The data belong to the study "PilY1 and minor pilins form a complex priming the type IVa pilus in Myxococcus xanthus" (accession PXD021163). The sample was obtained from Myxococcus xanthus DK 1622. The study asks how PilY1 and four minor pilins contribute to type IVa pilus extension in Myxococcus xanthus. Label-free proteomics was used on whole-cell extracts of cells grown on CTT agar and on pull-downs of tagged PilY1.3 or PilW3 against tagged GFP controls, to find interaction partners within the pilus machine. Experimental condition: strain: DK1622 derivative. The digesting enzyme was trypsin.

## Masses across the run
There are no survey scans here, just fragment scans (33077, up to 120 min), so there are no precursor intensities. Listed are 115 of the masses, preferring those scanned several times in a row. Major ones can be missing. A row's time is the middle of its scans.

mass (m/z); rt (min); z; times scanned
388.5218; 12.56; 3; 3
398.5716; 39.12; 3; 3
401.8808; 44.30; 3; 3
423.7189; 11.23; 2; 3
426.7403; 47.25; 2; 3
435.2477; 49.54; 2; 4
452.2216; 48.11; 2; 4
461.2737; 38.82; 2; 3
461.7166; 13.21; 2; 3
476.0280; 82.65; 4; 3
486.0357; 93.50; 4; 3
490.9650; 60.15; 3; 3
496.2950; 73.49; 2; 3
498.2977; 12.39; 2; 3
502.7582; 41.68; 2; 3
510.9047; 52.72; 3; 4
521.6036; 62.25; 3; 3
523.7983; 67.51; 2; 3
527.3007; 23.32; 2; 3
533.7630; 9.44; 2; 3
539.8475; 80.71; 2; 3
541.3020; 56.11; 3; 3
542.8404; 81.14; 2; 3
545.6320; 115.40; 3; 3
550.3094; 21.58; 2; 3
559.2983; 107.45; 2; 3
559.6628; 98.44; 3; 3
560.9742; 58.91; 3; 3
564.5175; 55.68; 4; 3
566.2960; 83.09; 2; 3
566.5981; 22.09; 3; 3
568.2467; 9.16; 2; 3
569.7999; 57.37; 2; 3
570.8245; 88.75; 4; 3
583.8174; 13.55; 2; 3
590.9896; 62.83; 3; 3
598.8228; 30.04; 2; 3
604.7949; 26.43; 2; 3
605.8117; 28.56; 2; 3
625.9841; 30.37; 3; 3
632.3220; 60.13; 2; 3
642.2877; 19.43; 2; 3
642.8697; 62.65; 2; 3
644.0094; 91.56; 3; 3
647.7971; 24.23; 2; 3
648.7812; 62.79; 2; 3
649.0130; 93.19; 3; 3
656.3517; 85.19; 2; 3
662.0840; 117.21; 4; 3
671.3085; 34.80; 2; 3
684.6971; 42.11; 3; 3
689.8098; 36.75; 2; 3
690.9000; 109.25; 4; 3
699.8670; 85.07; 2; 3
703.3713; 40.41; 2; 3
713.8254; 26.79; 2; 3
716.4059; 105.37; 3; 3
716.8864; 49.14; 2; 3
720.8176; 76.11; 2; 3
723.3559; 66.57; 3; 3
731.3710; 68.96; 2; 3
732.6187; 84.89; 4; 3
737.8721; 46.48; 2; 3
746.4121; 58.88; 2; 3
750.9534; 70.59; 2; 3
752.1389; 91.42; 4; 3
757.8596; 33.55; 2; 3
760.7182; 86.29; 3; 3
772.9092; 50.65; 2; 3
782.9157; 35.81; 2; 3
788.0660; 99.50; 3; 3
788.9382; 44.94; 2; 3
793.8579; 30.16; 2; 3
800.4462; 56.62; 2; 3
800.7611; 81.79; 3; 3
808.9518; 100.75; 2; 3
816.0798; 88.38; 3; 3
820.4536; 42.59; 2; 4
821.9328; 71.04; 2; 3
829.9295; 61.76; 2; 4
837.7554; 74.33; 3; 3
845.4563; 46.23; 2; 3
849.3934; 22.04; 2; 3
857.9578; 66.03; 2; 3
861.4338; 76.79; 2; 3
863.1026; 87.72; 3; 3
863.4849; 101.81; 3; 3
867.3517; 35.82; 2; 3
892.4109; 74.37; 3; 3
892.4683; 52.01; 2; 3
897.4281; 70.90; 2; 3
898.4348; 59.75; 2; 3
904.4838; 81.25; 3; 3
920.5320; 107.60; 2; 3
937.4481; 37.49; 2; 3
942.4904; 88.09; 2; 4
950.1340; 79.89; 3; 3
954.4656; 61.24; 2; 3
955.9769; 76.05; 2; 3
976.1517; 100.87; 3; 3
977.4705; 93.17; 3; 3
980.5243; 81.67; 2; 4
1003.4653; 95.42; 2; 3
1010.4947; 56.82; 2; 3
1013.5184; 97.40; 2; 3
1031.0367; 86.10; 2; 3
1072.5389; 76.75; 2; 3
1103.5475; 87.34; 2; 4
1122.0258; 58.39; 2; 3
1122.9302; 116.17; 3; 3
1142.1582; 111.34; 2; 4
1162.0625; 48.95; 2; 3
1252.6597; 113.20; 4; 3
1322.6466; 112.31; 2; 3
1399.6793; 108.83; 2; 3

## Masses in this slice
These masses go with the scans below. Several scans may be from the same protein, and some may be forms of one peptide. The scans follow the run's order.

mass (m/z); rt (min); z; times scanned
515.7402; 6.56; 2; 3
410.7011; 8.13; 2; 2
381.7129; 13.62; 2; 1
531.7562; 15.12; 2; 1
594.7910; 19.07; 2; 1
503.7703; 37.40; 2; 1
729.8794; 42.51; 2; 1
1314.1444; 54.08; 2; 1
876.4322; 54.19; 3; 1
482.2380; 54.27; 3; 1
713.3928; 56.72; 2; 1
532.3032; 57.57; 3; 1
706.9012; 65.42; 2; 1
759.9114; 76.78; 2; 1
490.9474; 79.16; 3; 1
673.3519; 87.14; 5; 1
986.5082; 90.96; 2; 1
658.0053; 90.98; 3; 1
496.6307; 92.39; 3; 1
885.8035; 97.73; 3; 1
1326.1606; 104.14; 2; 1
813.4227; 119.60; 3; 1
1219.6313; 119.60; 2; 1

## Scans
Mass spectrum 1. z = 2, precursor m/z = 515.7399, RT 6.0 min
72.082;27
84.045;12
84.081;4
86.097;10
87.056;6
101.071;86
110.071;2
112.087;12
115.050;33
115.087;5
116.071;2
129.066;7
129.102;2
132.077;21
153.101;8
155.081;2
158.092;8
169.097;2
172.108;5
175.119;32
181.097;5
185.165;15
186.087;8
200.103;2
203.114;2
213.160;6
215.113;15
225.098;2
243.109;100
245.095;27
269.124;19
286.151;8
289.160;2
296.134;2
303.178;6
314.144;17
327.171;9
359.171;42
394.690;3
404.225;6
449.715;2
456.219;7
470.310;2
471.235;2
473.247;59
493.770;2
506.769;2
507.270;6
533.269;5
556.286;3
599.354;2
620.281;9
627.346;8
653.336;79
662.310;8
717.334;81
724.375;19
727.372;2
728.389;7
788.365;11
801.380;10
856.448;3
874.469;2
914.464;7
Top hit: GGQAPM(+15.99)PSNR, 99%
From: Small ribosomal subunit protein uS3 (rpsC, Q1D769)
Explained peaks: 84.045: Q-NH3 immonium, 87.056: a2, 101.071: Q immonium, 112.087: R-NH3 immonium, 115.050: b2, 158.092: y1-NH3, 169.097: int(AP), 172.108: int(QA-CO), 175.119: y1, 186.087: int(GQ), 200.103: int(QA), 215.113: a3, 225.098: b3-H2O, 243.109: b3, 245.095: int(PM(+15.99)), 286.151: a4, 289.160: y2, 296.134: b4-H2O, 314.144: b4, 327.171: y6-CH4SO 2+, 359.171: y6 2+, 394.690: y7 2+, 449.715: y8-H2O 2+, 456.219: y4-NH3, 473.247: y4, 556.286: y5-CH4SO, 620.281: y5, 653.336: y6-CH4SO, 717.334: y6, 724.375: y7-CH4SO, 788.365: y7

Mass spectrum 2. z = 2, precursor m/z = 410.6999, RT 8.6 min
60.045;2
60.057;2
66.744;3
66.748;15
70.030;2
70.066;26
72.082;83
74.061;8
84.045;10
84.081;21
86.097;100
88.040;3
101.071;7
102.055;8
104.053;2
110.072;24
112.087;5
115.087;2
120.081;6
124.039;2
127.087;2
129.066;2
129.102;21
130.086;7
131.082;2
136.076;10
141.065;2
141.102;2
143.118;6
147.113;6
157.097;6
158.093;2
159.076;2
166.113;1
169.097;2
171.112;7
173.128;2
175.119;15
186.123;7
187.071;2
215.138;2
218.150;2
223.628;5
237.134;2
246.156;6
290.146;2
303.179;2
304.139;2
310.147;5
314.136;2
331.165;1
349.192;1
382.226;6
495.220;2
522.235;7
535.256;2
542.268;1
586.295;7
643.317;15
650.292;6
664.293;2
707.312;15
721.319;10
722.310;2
Top hit: LGGAEM(+15.99)AR, 90%
From: Small ribosomal subunit protein uS3 (rpsC, Q1D769)
Explained peaks: 84.045: E-H2O immonium, 86.097: L/I immonium, 102.055: E immonium, 104.053: M immonium, 112.087: R-NH3 immonium, 143.118: a2, 158.093: y1-NH3, 171.112: b2, 175.119: y1, 246.156: y2, 522.235: y4, 586.295: y6-CH4SO, 643.317: y7-CH4SO, 650.292: y6, 707.312: y7

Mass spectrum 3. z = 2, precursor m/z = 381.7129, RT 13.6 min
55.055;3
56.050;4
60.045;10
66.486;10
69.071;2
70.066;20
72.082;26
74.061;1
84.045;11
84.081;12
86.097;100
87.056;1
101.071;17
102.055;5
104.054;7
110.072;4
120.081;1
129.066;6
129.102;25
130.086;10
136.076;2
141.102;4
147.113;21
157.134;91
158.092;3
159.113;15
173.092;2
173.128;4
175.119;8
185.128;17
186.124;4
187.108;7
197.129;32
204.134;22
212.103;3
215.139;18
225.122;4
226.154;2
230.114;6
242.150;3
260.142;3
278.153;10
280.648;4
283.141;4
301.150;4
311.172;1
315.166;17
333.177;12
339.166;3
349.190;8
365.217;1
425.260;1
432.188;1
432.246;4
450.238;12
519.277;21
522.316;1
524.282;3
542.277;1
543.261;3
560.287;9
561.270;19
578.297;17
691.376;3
Top hit: ALQTAMK, 99%
From: Small ribosomal subunit protein uS3 (rpsC, Q1D769)
Explained peaks: 74.061: T immonium, 84.045: Q-NH3 immonium, 84.081: K-NH3 immonium, 86.097: L/I immonium, 101.071: Q immonium, 104.054: M immonium, 129.102: y1-H2O, 130.086: y1-NH3, 147.113: y1, 157.134: a2, 173.092: int(TA), 185.128: b2, 212.103: int(QT-H2O), 230.114: int(QT), 242.150: int(LQ), 260.142: y2-H2O, 278.153: y2, 280.648: y5-H2O 2+, 283.141: int(QTA-H2O), 301.150: int(QTA), 349.190: y3, 432.188: int(QTAM), 450.238: y4, 560.287: y5-H2O, 561.270: y5-NH3, 578.297: y5, 691.376: y6

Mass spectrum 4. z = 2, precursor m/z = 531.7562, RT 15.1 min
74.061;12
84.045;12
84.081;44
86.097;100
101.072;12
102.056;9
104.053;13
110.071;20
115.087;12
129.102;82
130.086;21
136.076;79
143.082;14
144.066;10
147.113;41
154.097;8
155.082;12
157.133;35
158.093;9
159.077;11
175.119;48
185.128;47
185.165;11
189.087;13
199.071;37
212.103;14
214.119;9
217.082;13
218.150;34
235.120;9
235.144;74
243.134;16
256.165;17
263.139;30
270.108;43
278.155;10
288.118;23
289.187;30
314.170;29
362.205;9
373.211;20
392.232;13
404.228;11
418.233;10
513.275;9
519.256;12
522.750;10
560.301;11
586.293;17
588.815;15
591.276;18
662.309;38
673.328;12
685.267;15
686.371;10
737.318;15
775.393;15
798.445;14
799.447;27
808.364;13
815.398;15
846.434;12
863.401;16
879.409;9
Top hit: DTALATEADR, 99%
From: Putative pterin-4-alpha-carbinolamine dehydratase (MXAN_6773, Q1CXI3)
Explained peaks: 74.061: T immonium, 84.045: E-H2O immonium, 86.097: L/I immonium, 102.056: E immonium, 158.093: y1-NH3, 175.119: y1, 189.087: a2, 199.071: b2-H2O, 217.082: b2, 256.165: int(ALA), 270.108: b3-H2O, 288.118: b3, 522.750: precursor-H2O 2+, 591.276: y5, 662.309: y6, 775.393: y7, 846.434: y8

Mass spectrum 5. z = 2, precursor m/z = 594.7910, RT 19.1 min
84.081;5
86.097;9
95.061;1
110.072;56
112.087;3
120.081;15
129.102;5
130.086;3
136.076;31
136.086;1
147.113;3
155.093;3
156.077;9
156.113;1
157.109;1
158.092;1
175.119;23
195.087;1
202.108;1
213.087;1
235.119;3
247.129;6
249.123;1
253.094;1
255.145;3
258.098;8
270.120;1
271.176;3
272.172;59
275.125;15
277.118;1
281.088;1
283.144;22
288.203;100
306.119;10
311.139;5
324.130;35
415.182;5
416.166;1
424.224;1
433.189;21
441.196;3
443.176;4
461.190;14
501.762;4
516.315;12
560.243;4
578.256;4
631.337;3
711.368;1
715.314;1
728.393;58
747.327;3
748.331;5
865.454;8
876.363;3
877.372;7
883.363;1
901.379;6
Top hit: ADHHPDIDIR, 99%
From: Putative pterin-4-alpha-carbinolamine dehydratase (MXAN_6773, Q1CXI3)
Explained peaks: 86.097: L/I immonium, 110.072: H immonium, 112.087: R-NH3 immonium, 157.109: y1-H2O, 158.092: y1-NH3, 175.119: y1, 213.087: int(PD), 235.119: int(HP), 247.129: int(HH-CO), 253.094: int(DH), 271.176: y2-NH3, 275.125: int(HH), 288.203: y2, 306.119: b3-H2O, 324.130: b3, 424.224: y7-H2O 2+, 441.196: int(PDID), 443.176: b4-H2O, 461.190: b4, 501.762: y8 2+, 516.315: y4, 631.337: y5, 711.368: y6-NH3, 728.393: y6, 865.454: y7, 883.363: b8-H2O, 901.379: b8

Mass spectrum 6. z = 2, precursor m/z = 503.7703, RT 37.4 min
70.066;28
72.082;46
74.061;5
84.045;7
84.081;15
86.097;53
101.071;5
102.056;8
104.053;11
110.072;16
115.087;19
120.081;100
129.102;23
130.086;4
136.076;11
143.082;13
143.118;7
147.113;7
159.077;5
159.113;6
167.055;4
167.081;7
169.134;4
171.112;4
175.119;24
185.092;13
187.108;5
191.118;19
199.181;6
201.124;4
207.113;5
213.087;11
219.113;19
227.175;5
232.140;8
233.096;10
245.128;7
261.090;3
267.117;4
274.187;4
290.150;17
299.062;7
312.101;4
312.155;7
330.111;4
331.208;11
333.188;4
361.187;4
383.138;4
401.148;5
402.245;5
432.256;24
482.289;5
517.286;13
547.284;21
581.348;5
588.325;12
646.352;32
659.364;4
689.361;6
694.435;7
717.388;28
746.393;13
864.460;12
Top hit: AAFAVDTGVR, 99%
From: Uncharacterized protein (MXAN_7065, Q1CWP5)
Explained peaks: 72.082: V immonium, 74.061: T immonium, 115.087: a2, 120.081: F immonium, 143.082: b2, 143.118: int(AV-CO), 159.077: int(TG), 171.112: int(AV), 175.119: y1, 191.118: int(AF-CO), 219.113: int(AF), 274.187: y2, 290.150: b3, 331.208: y3, 361.187: b4, 432.256: y4, 547.284: y5, 646.352: y6, 717.388: y7, 864.460: y8
Another precursor seems to contribute: EMSAAWVGR, charge 2, m/z 503.74; its peaks: 232.140: y2, 261.090: b2, 517.286: y4, 588.325: y5, 659.364: y6, 746.393: y7

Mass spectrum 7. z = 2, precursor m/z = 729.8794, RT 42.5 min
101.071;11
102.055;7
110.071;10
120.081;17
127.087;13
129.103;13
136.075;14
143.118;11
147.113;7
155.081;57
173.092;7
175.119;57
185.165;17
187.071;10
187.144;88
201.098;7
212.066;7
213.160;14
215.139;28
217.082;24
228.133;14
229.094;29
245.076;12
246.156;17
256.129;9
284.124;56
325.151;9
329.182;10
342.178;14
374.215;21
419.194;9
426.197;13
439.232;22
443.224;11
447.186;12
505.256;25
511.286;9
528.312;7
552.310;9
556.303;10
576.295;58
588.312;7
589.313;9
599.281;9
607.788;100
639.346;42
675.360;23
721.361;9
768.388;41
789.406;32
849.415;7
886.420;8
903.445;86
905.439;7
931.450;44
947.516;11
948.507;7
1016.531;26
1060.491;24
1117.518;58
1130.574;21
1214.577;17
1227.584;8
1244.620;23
Top hit: TLNNLNNVAMQAR, 99%
From: General secretion pathway protein C (gspC, Q1D9D9)
Explained peaks: 101.071: Q immonium, 175.119: y1, 187.144: a2, 201.098: int(NN-CO), 215.139: b2, 228.133: int(LN), 229.094: int(NN), 246.156: y2, 329.182: b3, 342.178: int(LNN), 374.215: y3, 426.197: b4-NH3, 443.224: b4, 505.256: y4, 528.312: a5, 556.303: b5, 576.295: y5, 675.360: y6, 721.361: precursor-NH3 2+, 789.406: y7, 886.420: y8-NH3, 903.445: y8, 1016.531: y9, 1130.574: y10, 1227.584: y11-NH3, 1244.620: y11

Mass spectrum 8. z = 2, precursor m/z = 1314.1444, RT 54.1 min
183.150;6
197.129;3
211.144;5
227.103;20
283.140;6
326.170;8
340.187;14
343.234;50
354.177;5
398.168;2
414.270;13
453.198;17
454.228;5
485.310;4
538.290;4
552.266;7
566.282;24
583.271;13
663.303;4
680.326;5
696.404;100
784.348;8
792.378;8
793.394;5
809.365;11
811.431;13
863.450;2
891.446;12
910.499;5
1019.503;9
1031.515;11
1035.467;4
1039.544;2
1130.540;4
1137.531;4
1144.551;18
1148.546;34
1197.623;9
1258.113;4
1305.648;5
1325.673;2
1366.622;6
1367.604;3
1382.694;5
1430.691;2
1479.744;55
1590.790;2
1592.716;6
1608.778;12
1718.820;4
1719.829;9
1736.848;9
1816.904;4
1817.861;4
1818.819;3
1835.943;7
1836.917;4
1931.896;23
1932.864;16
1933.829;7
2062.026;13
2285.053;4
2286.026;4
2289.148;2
Top hit: LPEPEPEVQEPGGASAEVDPNAAPVK, 99%
From: General secretion pathway protein C (gspC, Q1D9D9)
Explained peaks: 183.150: a2, 197.129: int(PV), 211.144: b2, 227.103: int(PE), 283.140: int(PNA), 326.170: int(PEV), 340.187: b3, 343.234: y3, 354.177: int(PNAA), 398.168: int(DPNA), 414.270: y4, 453.198: int(PEPE), 454.228: int(PEVQ), 485.310: y5, 538.290: a5, 552.266: int(PEPEV), 566.282: b5, 583.271: int(PEVQE), 680.326: int(PEPEVQ), 696.404: y7, 792.378: b7, 811.431: y8, 863.450: a8, 891.446: b8, 910.499: y9, 1019.503: b9, 1031.515: y21 2+, 1039.544: y10, 1130.540: b10-H2O, 1144.551: y23 2+, 1148.546: b10, 1197.623: y12, 1325.673: y14, 1382.694: y15, 1430.691: b14, 1479.744: y16, 1590.790: y17-H2O, 1608.778: y17, 1718.820: y18-H2O, 1719.829: y18-NH3, 1736.848: y18, 1931.896: b19, 2062.026: y21, 2285.053: b23

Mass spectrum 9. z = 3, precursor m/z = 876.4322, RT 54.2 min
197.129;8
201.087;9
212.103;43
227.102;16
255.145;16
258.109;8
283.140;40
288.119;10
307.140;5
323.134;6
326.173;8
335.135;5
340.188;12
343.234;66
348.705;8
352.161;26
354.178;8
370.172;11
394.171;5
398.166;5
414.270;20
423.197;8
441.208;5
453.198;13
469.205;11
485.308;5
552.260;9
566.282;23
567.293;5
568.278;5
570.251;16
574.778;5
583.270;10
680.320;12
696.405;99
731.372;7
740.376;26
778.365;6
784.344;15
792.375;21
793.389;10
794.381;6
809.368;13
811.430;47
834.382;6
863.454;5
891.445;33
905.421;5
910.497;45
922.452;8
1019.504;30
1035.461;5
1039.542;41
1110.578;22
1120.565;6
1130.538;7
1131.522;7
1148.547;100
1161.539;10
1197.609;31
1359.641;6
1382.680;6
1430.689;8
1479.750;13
Same neutral mass as scan 8, at another charge and at about the same time. The peaks in common include scan 8's y5, y7, y8, y9, y10, y12, y15 and y16.
Top hit: LPEPEPEVQEPGGASAEVDPNAAPVK, 99%
From: General secretion pathway protein C (gspC, Q1D9D9)
Explained peaks: 197.129: int(PV), 201.087: int(AE), 212.103: int(PN), 227.102: int(PE), 258.109: int(QE), 283.140: int(PNA), 288.119: int(SAE), 326.173: int(PEV), 340.188: b3, 343.234: y3, 348.705: y7 2+, 354.178: int(PNAA), 370.172: int(PGGAS), 398.166: int(DPNA), 414.270: y4, 441.208: int(PGGASA), 453.198: int(PEPE), 485.308: y5, 566.282: b5, 583.270: int(PEVQE), 696.405: y7, 731.372: y16-H2O 2+, 740.376: y16 2+, 792.375: b7, 811.430: y8, 863.454: a8, 891.445: b8, 910.497: y9, 1019.504: b9, 1039.542: y10, 1110.578: y11, 1130.538: b10-H2O, 1131.522: b10-NH3, 1148.547: b10, 1197.609: y12, 1359.641: b13, 1382.680: y15, 1430.689: b14, 1479.750: y16

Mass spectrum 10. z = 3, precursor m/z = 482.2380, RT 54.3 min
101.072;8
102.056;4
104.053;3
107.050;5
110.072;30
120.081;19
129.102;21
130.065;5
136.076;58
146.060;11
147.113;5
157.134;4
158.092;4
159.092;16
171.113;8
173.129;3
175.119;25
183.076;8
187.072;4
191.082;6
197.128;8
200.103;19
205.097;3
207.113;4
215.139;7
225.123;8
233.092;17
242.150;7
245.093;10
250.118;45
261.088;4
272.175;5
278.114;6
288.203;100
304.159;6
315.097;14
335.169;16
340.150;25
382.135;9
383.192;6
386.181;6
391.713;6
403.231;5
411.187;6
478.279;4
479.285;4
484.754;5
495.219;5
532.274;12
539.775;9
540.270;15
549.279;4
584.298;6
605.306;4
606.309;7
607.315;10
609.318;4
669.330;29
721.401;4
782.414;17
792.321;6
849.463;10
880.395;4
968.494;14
Top hit: NYAQWLHEDIR, 99%
From: Small ribosomal subunit protein uS3 (rpsC, Q1D769)
Explained peaks: 101.072: Q immonium, 102.056: E immonium, 110.072: H immonium, 136.076: Y immonium, 158.092: y1-NH3, 159.092: W immonium, 175.119: y1, 200.103: int(AQ), 250.118: a2, 261.088: b2-NH3, 278.114: b2, 288.203: y2, 335.169: y5 2+, 382.135: int(HED), 386.181: int(AQW), 391.713: y6 2+, 403.231: y3, 484.754: y7 2+, 495.219: int(LHED), 532.274: y4, 539.775: y8-H2O 2+, 540.270: y8-NH3 2+, 584.298: y9 2+, 669.330: y5, 782.414: y6, 968.494: y7

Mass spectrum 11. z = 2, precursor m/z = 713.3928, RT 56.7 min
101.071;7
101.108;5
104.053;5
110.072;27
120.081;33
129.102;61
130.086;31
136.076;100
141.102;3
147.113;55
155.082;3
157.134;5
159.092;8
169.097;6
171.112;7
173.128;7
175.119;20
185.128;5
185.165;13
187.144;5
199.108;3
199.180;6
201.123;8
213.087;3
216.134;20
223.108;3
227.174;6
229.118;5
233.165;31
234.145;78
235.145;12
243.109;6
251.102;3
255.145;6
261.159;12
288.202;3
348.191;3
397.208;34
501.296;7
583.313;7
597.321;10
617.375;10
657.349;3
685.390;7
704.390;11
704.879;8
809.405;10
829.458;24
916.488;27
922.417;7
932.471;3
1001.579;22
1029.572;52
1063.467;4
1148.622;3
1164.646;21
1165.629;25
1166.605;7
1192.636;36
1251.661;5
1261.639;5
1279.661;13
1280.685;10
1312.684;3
Top hit: LFSIRPDSIYSK, 99%
From: General secretion pathway protein C (gspC, Q1D9D9)
Explained peaks: 101.108: K immonium, 120.081: F immonium, 129.102: y1-H2O, 130.086: y1-NH3, 136.076: Y immonium, 147.113: y1, 173.128: int(SI-CO), 201.123: int(SI), 213.087: int(PD), 216.134: y2-H2O, 223.108: int(YS-CO), 233.165: a2, 234.145: y2, 251.102: int(YS), 261.159: b2, 348.191: b3, 397.208: y3, 583.313: y10 2+, 597.321: y5, 617.375: b5, 704.390: precursor-H2O 2+, 704.879: precursor-NH3 2+, 809.405: y7, 829.458: b7, 916.488: b8, 1001.579: a9, 1029.572: b9, 1164.646: a10, 1165.629: y10, 1192.636: b10, 1279.661: b11, 1312.684: y11

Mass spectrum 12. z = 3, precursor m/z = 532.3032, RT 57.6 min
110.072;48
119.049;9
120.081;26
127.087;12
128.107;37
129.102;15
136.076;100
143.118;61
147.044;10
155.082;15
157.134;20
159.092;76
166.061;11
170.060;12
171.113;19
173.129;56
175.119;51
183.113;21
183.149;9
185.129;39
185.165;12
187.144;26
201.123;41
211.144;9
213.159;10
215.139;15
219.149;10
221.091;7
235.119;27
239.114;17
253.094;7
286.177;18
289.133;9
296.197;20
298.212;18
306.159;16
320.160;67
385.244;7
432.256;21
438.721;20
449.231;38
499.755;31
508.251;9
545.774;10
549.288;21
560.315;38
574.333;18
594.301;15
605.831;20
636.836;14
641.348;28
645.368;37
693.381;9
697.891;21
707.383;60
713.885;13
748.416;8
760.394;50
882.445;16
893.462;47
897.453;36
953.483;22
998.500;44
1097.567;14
Top hit: VTLALVTHDAGGLTAR, 99%
From: Putative pterin-4-alpha-carbinolamine dehydratase (MXAN_6773, Q1CXI3)
Explained peaks: 110.072: H immonium, 173.129: a2, 175.119: y1, 183.113: b2-H2O, 201.123: b2, 286.177: int(TLA), 296.197: b3-H2O, 298.212: int(LAL), 385.244: b4, 449.231: y9 2+, 499.755: y10 2+, 549.288: y11 2+, 574.333: y6, 605.831: y12 2+, 641.348: y13 2+, 645.368: y7, 697.891: y14 2+, 748.416: y15 2+, 760.394: y8, 897.453: y9, 998.500: y10, 1097.567: y11

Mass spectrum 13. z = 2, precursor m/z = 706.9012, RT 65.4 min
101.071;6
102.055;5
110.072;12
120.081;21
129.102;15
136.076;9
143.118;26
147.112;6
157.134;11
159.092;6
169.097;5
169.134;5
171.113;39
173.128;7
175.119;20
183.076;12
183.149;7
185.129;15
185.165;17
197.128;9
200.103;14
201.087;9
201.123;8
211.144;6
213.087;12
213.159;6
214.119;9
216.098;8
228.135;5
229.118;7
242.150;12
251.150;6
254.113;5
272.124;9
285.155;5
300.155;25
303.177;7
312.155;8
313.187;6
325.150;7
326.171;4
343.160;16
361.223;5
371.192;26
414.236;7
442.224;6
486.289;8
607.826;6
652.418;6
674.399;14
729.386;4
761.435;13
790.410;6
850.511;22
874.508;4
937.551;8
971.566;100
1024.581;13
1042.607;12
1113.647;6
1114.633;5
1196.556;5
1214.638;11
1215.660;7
Top hit: AVEAAPLSPGFVVR, 99%
From: PilZ domain-containing protein (MXAN_5615, Q1D0R9)
Explained peaks: 102.055: E immonium, 120.081: F immonium, 143.118: a2, 169.097: int(AP), 171.113: b2, 173.128: int(LS-CO), 175.119: y1, 183.076: int(EA-H2O), 183.149: int(PL-CO), 201.087: int(EA), 201.123: int(LS), 211.144: int(PL), 229.118: int(VE), 254.113: int(EAA-H2O), 272.124: int(EAA), 300.155: b3, 371.192: b4, 486.289: y9 2+, 674.399: y6, 761.435: y7, 874.508: y8, 971.566: y9, 1042.607: y10, 1113.647: y11

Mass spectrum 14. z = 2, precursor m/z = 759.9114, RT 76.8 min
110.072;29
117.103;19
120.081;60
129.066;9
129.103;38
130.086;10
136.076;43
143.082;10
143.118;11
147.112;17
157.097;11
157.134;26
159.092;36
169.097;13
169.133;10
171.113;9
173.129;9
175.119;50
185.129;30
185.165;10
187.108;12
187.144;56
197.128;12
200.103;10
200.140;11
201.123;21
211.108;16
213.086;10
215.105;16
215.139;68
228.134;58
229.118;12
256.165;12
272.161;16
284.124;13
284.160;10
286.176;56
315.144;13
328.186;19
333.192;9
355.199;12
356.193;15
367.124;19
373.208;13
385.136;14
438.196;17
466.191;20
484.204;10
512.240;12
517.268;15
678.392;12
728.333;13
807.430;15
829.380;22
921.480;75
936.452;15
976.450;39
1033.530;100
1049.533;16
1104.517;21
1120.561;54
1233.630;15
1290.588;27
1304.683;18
Top hit: TLALSPEEGFVLSR, 99%
From: Uncharacterized protein (MXAN_7065, Q1CWP5)
Explained peaks: 120.081: F immonium, 175.119: y1, 187.144: a2, 197.128: b2-H2O, 215.139: b2, 272.161: int(ALS), 286.176: b3, 517.268: y9 2+, 678.392: y6, 807.430: y7, 1033.530: y9, 1120.561: y10, 1304.683: y12

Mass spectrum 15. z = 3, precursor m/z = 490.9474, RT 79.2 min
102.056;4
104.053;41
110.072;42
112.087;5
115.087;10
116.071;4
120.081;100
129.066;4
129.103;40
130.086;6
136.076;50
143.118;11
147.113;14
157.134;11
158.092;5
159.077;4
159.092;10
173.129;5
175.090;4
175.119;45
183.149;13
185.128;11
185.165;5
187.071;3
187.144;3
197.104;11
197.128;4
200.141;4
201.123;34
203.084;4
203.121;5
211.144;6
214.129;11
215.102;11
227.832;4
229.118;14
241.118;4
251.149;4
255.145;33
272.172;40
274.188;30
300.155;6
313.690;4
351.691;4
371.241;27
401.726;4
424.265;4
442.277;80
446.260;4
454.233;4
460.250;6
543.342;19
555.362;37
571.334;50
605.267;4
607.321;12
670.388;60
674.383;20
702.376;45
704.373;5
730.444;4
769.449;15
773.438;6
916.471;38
Top hit: GRPLFMVDLAVPR, 99%
From: Glutamyl-tRNA reductase (hemA, Q1D8Z9)
Explained peaks: 104.053: M immonium, 112.087: R-NH3 immonium, 120.081: F immonium, 157.134: int(LA-CO), 158.092: y1-NH3, 175.119: y1, 183.149: int(PL-CO), 185.128: int(LA), 197.104: b2-NH3, 197.128: int(VP), 201.123: int(DL-CO), 211.144: int(PL), 214.129: b2, 215.102: int(VD), 229.118: int(DL), 255.145: y2-NH3, 272.172: y2, 300.155: int(DLA), 351.691: b6 2+, 371.241: y3, 424.265: b4, 442.277: y4, 543.342: a5, 555.362: y5, 571.334: b5, 670.388: y6, 674.383: a6, 702.376: b6, 769.449: y7, 916.471: b8

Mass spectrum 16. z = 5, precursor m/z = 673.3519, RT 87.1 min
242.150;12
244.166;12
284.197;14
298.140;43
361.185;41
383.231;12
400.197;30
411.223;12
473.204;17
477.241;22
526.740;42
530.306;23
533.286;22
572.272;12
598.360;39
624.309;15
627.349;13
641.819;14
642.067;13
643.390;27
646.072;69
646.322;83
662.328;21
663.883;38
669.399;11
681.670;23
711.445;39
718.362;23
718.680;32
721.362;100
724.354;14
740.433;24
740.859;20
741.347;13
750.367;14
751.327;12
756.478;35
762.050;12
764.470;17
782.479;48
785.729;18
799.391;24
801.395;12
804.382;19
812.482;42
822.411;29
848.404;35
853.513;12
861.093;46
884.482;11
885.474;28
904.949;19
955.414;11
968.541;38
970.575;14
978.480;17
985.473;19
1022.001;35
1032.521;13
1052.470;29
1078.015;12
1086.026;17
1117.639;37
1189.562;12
Top hit: ASKPTLLAPEALQSFLSQHTEWKHEGGMIR, 90%
From: Putative pterin-4-alpha-carbinolamine dehydratase (MXAN_6773, Q1CXI3)
Explained peaks: 298.140: int(APE), 383.231: b8-NH3 2+, 400.197: y7 2+, 411.223: int(LAPE), 533.286: y5, 598.360: b6, 662.328: y6, 681.670: y17 3+, 711.445: b7, 724.354: y18 3+, 740.859: y12 2+, 762.050: y19 3+, 764.470: b8-H2O, 782.479: b8, 785.729: y20 3+, 799.391: y7, 848.404: y14 2+, 861.093: y22 3+, 904.949: y15 2+, 978.480: y16 2+, 1022.001: y17 2+, 1086.026: y18 2+
Another precursor seems to contribute: ITDSLAAGVGFYTPFGASSR, charge 3, m/z 673.01; its peaks: 477.241: y5, 624.309: y6, 721.362: y7, 822.411: y8, 885.474: b10, 985.473: y9, 1189.562: y11

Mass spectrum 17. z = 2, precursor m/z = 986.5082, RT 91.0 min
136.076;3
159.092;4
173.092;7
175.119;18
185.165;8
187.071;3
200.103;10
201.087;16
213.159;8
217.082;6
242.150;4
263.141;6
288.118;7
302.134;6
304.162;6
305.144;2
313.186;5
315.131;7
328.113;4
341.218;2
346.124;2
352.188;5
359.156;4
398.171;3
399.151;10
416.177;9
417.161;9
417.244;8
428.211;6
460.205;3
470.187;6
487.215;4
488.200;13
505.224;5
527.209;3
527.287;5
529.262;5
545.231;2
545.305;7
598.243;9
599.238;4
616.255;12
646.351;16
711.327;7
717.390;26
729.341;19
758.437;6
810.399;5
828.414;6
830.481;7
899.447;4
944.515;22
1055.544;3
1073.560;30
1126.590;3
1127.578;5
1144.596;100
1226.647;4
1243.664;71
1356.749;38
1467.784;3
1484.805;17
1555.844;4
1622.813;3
Top hit: AETDAQLVAENIATQLER, 90%
From: Small ribosomal subunit protein uS3 (rpsC, Q1D769)
Explained peaks: 173.092: a2, 175.119: y1, 185.165: int(LV-CO), 187.071: int(DA), 200.103: int(AQ), 201.087: b2, 213.159: int(LV), 217.082: int(TD), 242.150: int(QL), 288.118: int(TDA), 302.134: b3, 304.162: y2, 313.186: int(AQL), 315.131: int(DAQ), 328.113: int(ETD-H2O), 341.218: int(QLV), 346.124: int(ETD), 399.151: b4-H2O, 416.177: int(TDAQ), 417.161: b4, 417.244: y3, 428.211: int(DAQL), 460.205: a5, 470.187: b5-H2O, 488.200: b5, 545.305: y4, 598.243: b6-H2O, 616.255: b6, 646.351: y5, 711.327: b7-H2O, 717.390: y6, 729.341: b7, 810.399: b8-H2O, 828.414: b8, 830.481: y7, 899.447: b9, 944.515: y8, 1055.544: y9-H2O, 1073.560: y9, 1126.590: y10-H2O, 1127.578: y10-NH3, 1144.596: y10, 1226.647: y11-NH3, 1243.664: y11, 1356.749: y12, 1467.784: y13-NH3, 1484.805: y13, 1555.844: y14

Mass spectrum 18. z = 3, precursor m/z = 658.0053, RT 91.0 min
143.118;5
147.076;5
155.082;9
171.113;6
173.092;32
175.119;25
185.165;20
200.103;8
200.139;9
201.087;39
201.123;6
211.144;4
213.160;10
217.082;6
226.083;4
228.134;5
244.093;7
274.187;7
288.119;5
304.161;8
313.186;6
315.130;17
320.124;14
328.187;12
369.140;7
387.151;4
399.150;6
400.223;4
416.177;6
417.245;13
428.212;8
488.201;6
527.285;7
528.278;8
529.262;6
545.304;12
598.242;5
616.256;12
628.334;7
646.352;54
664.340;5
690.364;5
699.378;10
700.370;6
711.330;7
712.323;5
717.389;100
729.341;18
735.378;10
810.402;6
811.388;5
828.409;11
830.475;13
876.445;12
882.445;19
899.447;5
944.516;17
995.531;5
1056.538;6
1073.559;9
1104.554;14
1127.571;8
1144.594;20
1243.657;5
Same neutral mass as scan 17, at another charge and at about the same time. Shared peaks include scan 17's y4, y5, y6, y7, y8, y9, y10 and y11.
Top hit: AETDAQLVAENIATQLER, 99%
From: Small ribosomal subunit protein uS3 (rpsC, Q1D769)
Explained peaks: 143.118: int(VA-CO), 171.113: int(VA), 173.092: a2, 175.119: y1, 185.165: int(LV-CO), 200.103: int(AQ), 200.139: int(NI-CO), 201.087: b2, 213.160: int(LV), 217.082: int(TD), 226.083: int(EN-H2O), 228.134: int(NI), 244.093: int(EN), 288.119: int(TDA), 304.161: y2, 313.186: int(AQL), 315.130: int(DAQ), 399.150: b4-H2O, 400.223: y3-NH3, 416.177: int(TDAQ), 417.245: y3, 428.212: int(DAQL), 488.201: b5, 528.278: y4-NH3, 545.304: y4, 598.242: b6-H2O, 616.256: b6, 646.352: y5, 699.378: y6-H2O, 711.330: b7-H2O, 717.389: y6, 729.341: b7, 810.402: b8-H2O, 811.388: b8-NH3, 828.409: b8, 830.475: y7, 899.447: b9, 944.516: y8, 1056.538: y9-NH3, 1073.559: y9, 1127.571: y10-NH3, 1144.594: y10, 1243.657: y11

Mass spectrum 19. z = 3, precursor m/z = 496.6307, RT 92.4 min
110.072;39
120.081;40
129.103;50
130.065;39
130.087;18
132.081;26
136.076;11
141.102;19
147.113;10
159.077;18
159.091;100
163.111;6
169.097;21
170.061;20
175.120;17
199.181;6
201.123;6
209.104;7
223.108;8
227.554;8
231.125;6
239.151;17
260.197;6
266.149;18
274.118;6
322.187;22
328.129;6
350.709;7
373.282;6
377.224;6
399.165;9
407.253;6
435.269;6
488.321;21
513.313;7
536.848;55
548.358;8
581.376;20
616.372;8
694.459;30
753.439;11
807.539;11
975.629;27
Top hit: WSAAPPALIAHLLK, 99%
From: Uncharacterized protein (MXAN_7065, Q1CWP5)
Explained peaks: 110.072: H immonium, 129.103: y1-H2O, 130.087: y1-NH3, 141.102: int(AP-CO), 147.113: y1, 159.077: int(SA), 159.091: W immonium, 169.097: int(AP), 209.104: int(AH), 260.197: y2, 266.149: int(APP), 274.118: b2, 322.187: int(IAH), 373.282: y3, 435.269: int(LIAH), 488.321: y9 2+, 536.848: y10 2+, 581.376: y5, 694.459: y6, 807.539: y7, 975.629: y9

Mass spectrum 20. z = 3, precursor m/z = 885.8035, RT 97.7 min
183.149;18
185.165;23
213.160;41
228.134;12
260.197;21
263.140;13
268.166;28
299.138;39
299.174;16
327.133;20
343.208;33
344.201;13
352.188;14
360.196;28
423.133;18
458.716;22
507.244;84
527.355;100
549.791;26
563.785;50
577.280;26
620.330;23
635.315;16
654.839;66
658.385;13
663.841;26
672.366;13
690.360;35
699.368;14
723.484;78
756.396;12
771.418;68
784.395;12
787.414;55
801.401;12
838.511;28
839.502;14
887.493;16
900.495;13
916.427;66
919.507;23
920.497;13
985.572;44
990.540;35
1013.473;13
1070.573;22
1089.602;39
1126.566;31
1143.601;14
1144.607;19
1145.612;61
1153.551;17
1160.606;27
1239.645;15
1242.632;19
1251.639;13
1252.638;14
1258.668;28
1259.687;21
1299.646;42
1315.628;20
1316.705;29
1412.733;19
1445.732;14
Top hit: IAHAHAAEDPILSALC(+57.02)FDPVPAVIK, 99%
From: Uncharacterized protein (MXAN_7065, Q1CWP5)
Explained peaks: 185.165: int(VI-CO), 213.160: int(VI), 260.197: y2, 268.166: int(VPA), 423.133: int(C(+57.02)FD), 458.716: b9 2+, 507.244: b10 2+, 527.355: y5, 563.785: b11 2+, 620.330: b12 2+, 654.839: b13-H2O 2+, 663.841: b13 2+, 672.366: b7, 690.360: b14-H2O 2+, 699.368: b14 2+, 723.484: y7, 801.401: b8, 838.511: y8, 916.427: b9, 919.507: y17-NH3 2+, 985.572: y9, 1013.473: b10, 1126.566: b11, 1145.612: y10, 1239.645: b12, 1258.668: y11

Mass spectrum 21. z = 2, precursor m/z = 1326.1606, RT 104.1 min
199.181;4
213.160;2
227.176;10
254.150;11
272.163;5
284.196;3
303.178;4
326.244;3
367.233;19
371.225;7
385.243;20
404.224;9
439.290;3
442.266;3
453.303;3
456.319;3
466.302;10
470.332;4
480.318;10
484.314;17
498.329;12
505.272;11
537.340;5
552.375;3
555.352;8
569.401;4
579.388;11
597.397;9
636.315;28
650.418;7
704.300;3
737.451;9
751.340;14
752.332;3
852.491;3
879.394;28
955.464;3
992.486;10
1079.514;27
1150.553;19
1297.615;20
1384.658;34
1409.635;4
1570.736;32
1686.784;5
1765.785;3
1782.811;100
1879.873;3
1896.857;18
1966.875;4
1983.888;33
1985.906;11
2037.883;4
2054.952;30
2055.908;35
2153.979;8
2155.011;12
Top hit: LLGTLVASNPDWSFASIQDMTTQR, 99%
From: General secretion pathway protein C (gspC, Q1D9D9)
Explained peaks: 199.181: a2, 213.160: int(LV), 227.176: b2, 284.196: b3, 303.178: y2, 367.233: b4-H2O, 385.243: b4, 404.224: y3, 470.332: a5, 480.318: b5-H2O, 498.329: b5, 505.272: y4, 569.401: a6, 579.388: b6-H2O, 597.397: b6, 636.315: y5, 650.418: b7-H2O, 704.300: int(PDWSFA), 737.451: b8-H2O, 751.340: y6, 852.491: b9-NH3, 879.394: y7, 992.486: y8, 1079.514: y9, 1150.553: y10, 1297.615: y11, 1384.658: y12, 1570.736: y13, 1765.785: y15-NH3, 1782.811: y15, 1896.857: y16, 1966.875: y17-NH3, 1983.888: y17, 2037.883: y18-NH3, 2054.952: y18, 2153.979: y19

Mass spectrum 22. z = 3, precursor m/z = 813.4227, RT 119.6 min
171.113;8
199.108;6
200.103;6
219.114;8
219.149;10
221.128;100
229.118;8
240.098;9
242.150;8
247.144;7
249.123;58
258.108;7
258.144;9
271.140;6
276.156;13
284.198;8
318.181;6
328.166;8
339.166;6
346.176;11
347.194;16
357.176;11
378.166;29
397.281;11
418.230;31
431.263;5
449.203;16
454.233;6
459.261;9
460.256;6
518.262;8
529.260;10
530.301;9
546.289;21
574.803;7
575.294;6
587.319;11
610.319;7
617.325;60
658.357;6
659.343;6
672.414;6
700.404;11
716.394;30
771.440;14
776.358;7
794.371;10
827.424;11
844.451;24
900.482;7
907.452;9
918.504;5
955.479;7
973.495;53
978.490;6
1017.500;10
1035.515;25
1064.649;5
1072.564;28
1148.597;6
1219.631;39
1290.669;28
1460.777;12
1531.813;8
Top hit: TFEAPTFLAGIAFVEQVAQAAEK, 99%
From: Putative pterin-4-alpha-carbinolamine dehydratase (MXAN_6773, Q1CXI3)
Explained peaks: 171.113: int(GI), 199.108: int(PT), 200.103: int(AQ), 219.114: int(AF), 219.149: int(FV-CO), 221.128: a2, 229.118: int(VE), 240.098: int(EQ-H2O), 242.150: int(LAG), 247.144: int(FV), 249.123: b2, 258.108: int(EQ), 258.144: y2-H2O, 271.140: int(AQA), 276.156: y2, 318.181: int(AFV), 328.166: int(PTF-H2O), 339.166: int(VEQ-H2O), 346.176: int(PTF), 347.194: y3, 357.176: int(VEQ), 378.166: b3, 418.230: y4, 431.263: int(IAFV), 449.203: b4, 459.261: int(PTFL), 529.260: y5-NH3, 530.301: int(PTFLA), 546.289: y5, 587.319: int(PTFLAG), 610.319: y11 2+, 617.325: y6, 716.394: y7, 776.358: b7-H2O, 794.371: b7, 827.424: y8-NH3, 844.451: y8, 907.452: b8, 955.479: y9-H2O, 973.495: y9, 978.490: b9, 1017.500: b10-H2O, 1035.515: b10, 1072.564: y10, 1148.597: b11, 1219.631: b12, 1290.669: y12, 1460.777: y14, 1531.813: y15

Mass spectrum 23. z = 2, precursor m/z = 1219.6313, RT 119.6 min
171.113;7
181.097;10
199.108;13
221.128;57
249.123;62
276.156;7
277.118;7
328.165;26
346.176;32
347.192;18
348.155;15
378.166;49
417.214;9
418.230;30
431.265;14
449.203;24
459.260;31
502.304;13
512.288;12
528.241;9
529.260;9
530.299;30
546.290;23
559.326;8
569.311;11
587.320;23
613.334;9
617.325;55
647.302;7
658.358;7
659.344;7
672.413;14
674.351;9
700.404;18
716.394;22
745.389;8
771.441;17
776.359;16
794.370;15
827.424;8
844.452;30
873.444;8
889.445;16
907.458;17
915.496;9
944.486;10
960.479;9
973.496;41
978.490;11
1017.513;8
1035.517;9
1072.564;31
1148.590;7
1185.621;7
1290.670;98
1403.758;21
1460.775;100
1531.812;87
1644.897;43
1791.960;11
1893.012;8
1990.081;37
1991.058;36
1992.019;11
The same neutral mass as scan 22, at another charge and at about the same time. Shared peaks include scan 22's y6, y7, y8, y9, y10, y12, y14 and y15.
Top hit: TFEAPTFLAGIAFVEQVAQAAEK, 99%
From: Putative pterin-4-alpha-carbinolamine dehydratase (MXAN_6773, Q1CXI3)
Explained peaks: 171.113: int(GI), 181.097: int(PT-H2O), 199.108: int(PT), 221.128: a2, 249.123: b2, 276.156: y2, 277.118: int(FE), 328.165: int(PTF-H2O), 346.176: int(PTF), 347.192: y3, 348.155: int(FEA), 378.166: b3, 417.214: int(APTF), 418.230: y4, 431.265: int(IAFV), 449.203: b4, 459.260: int(PTFL), 528.241: b5-H2O, 529.260: y5-NH3, 530.299: int(PTFLA), 546.290: y5, 587.320: int(PTFLAG), 617.325: y6, 647.302: b6, 716.394: y7, 776.359: b7-H2O, 794.370: b7, 827.424: y8-NH3, 844.452: y8, 889.445: b8-H2O, 907.458: b8, 960.479: b9-H2O, 973.496: y9, 978.490: b9, 1017.513: b10-H2O, 1035.517: b10, 1072.564: y10, 1148.590: b11, 1290.670: y12, 1403.758: y13, 1460.775: y14, 1531.812: y15, 1644.897: y16, 1791.960: y17, 1990.081: y19

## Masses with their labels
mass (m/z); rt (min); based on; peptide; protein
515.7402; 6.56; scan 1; GGQAPM(+15.99)PSNR; rpsC
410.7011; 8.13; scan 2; LGGAEM(+15.99)AR; rpsC
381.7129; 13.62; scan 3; ALQTAMK; rpsC
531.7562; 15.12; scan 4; DTALATEADR; Putative pterin-4-alpha-carbinolamine dehydratase (Q1CXI3)
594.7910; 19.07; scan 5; ADHHPDIDIR; Putative pterin-4-alpha-carbinolamine dehydratase (Q1CXI3)
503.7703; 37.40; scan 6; AAFAVDTGVR; Uncharacterized protein (Q1CWP5)
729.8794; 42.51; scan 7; TLNNLNNVAMQAR; gspC
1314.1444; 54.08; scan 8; LPEPEPEVQEPGGASAEVDPNAAPVK; gspC
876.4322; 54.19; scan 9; LPEPEPEVQEPGGASAEVDPNAAPVK; gspC
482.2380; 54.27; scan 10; NYAQWLHEDIR; rpsC
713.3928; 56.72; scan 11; LFSIRPDSIYSK; gspC
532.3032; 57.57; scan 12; VTLALVTHDAGGLTAR; Putative pterin-4-alpha-carbinolamine dehydratase (Q1CXI3)
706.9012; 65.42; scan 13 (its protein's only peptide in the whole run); AVEAAPLSPGFVVR; PilZ domain-containing protein (Q1D0R9) (rests on one peptide)
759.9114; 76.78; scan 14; TLALSPEEGFVLSR; Uncharacterized protein (Q1CWP5)
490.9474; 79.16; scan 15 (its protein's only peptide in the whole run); GRPLFMVDLAVPR; hemA (rests on one peptide)
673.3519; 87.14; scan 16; ASKPTLLAPEALQSFLSQHTEWKHEGGMIR; Putative pterin-4-alpha-carbinolamine dehydratase (Q1CXI3)
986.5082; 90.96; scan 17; AETDAQLVAENIATQLER; rpsC
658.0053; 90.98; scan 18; AETDAQLVAENIATQLER; rpsC
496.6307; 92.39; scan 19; WSAAPPALIAHLLK; Uncharacterized protein (Q1CWP5)
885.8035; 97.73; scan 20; IAHAHAAEDPILSALC(+57.02)FDPVPAVIK; Uncharacterized protein (Q1CWP5)
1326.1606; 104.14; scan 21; LLGTLVASNPDWSFASIQDMTTQR; gspC
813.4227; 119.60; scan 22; TFEAPTFLAGIAFVEQVAQAAEK; Putative pterin-4-alpha-carbinolamine dehydratase (Q1CXI3)
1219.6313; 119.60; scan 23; TFEAPTFLAGIAFVEQVAQAAEK; Putative pterin-4-alpha-carbinolamine dehydratase (Q1CXI3)

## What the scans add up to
- Scans 1, 2, 3, 10, 17 and 18: 5 peptides of Small ribosomal subunit protein uS3 (rpsC, Q1D769). These scans cover residues 27-37, 108-125, 136-142, 156-163 and 211-220 of its 220 residues.
- Scans 4, 5, 12, 16, 22 and 23: 5 peptides of Putative pterin-4-alpha-carbinolamine dehydratase (MXAN_6773, Q1CXI3). These scans cover residues 2-31, 33-65 and 69-94 of its 103 residues.
- Scans 6, 14, 19 and 20: 4 peptides of Uncharacterized protein (MXAN_7065, Q1CWP5). These scans cover residues 41-54, 192-216, 249-258 and 362-375 of its 404 residues.
- Scans 7, 8, 9, 11 and 21: 4 peptides of General secretion pathway protein C (gspC, Q1D9D9). These scans cover residues 85-110, 117-140, 222-234 and 249-260 of its 314 residues.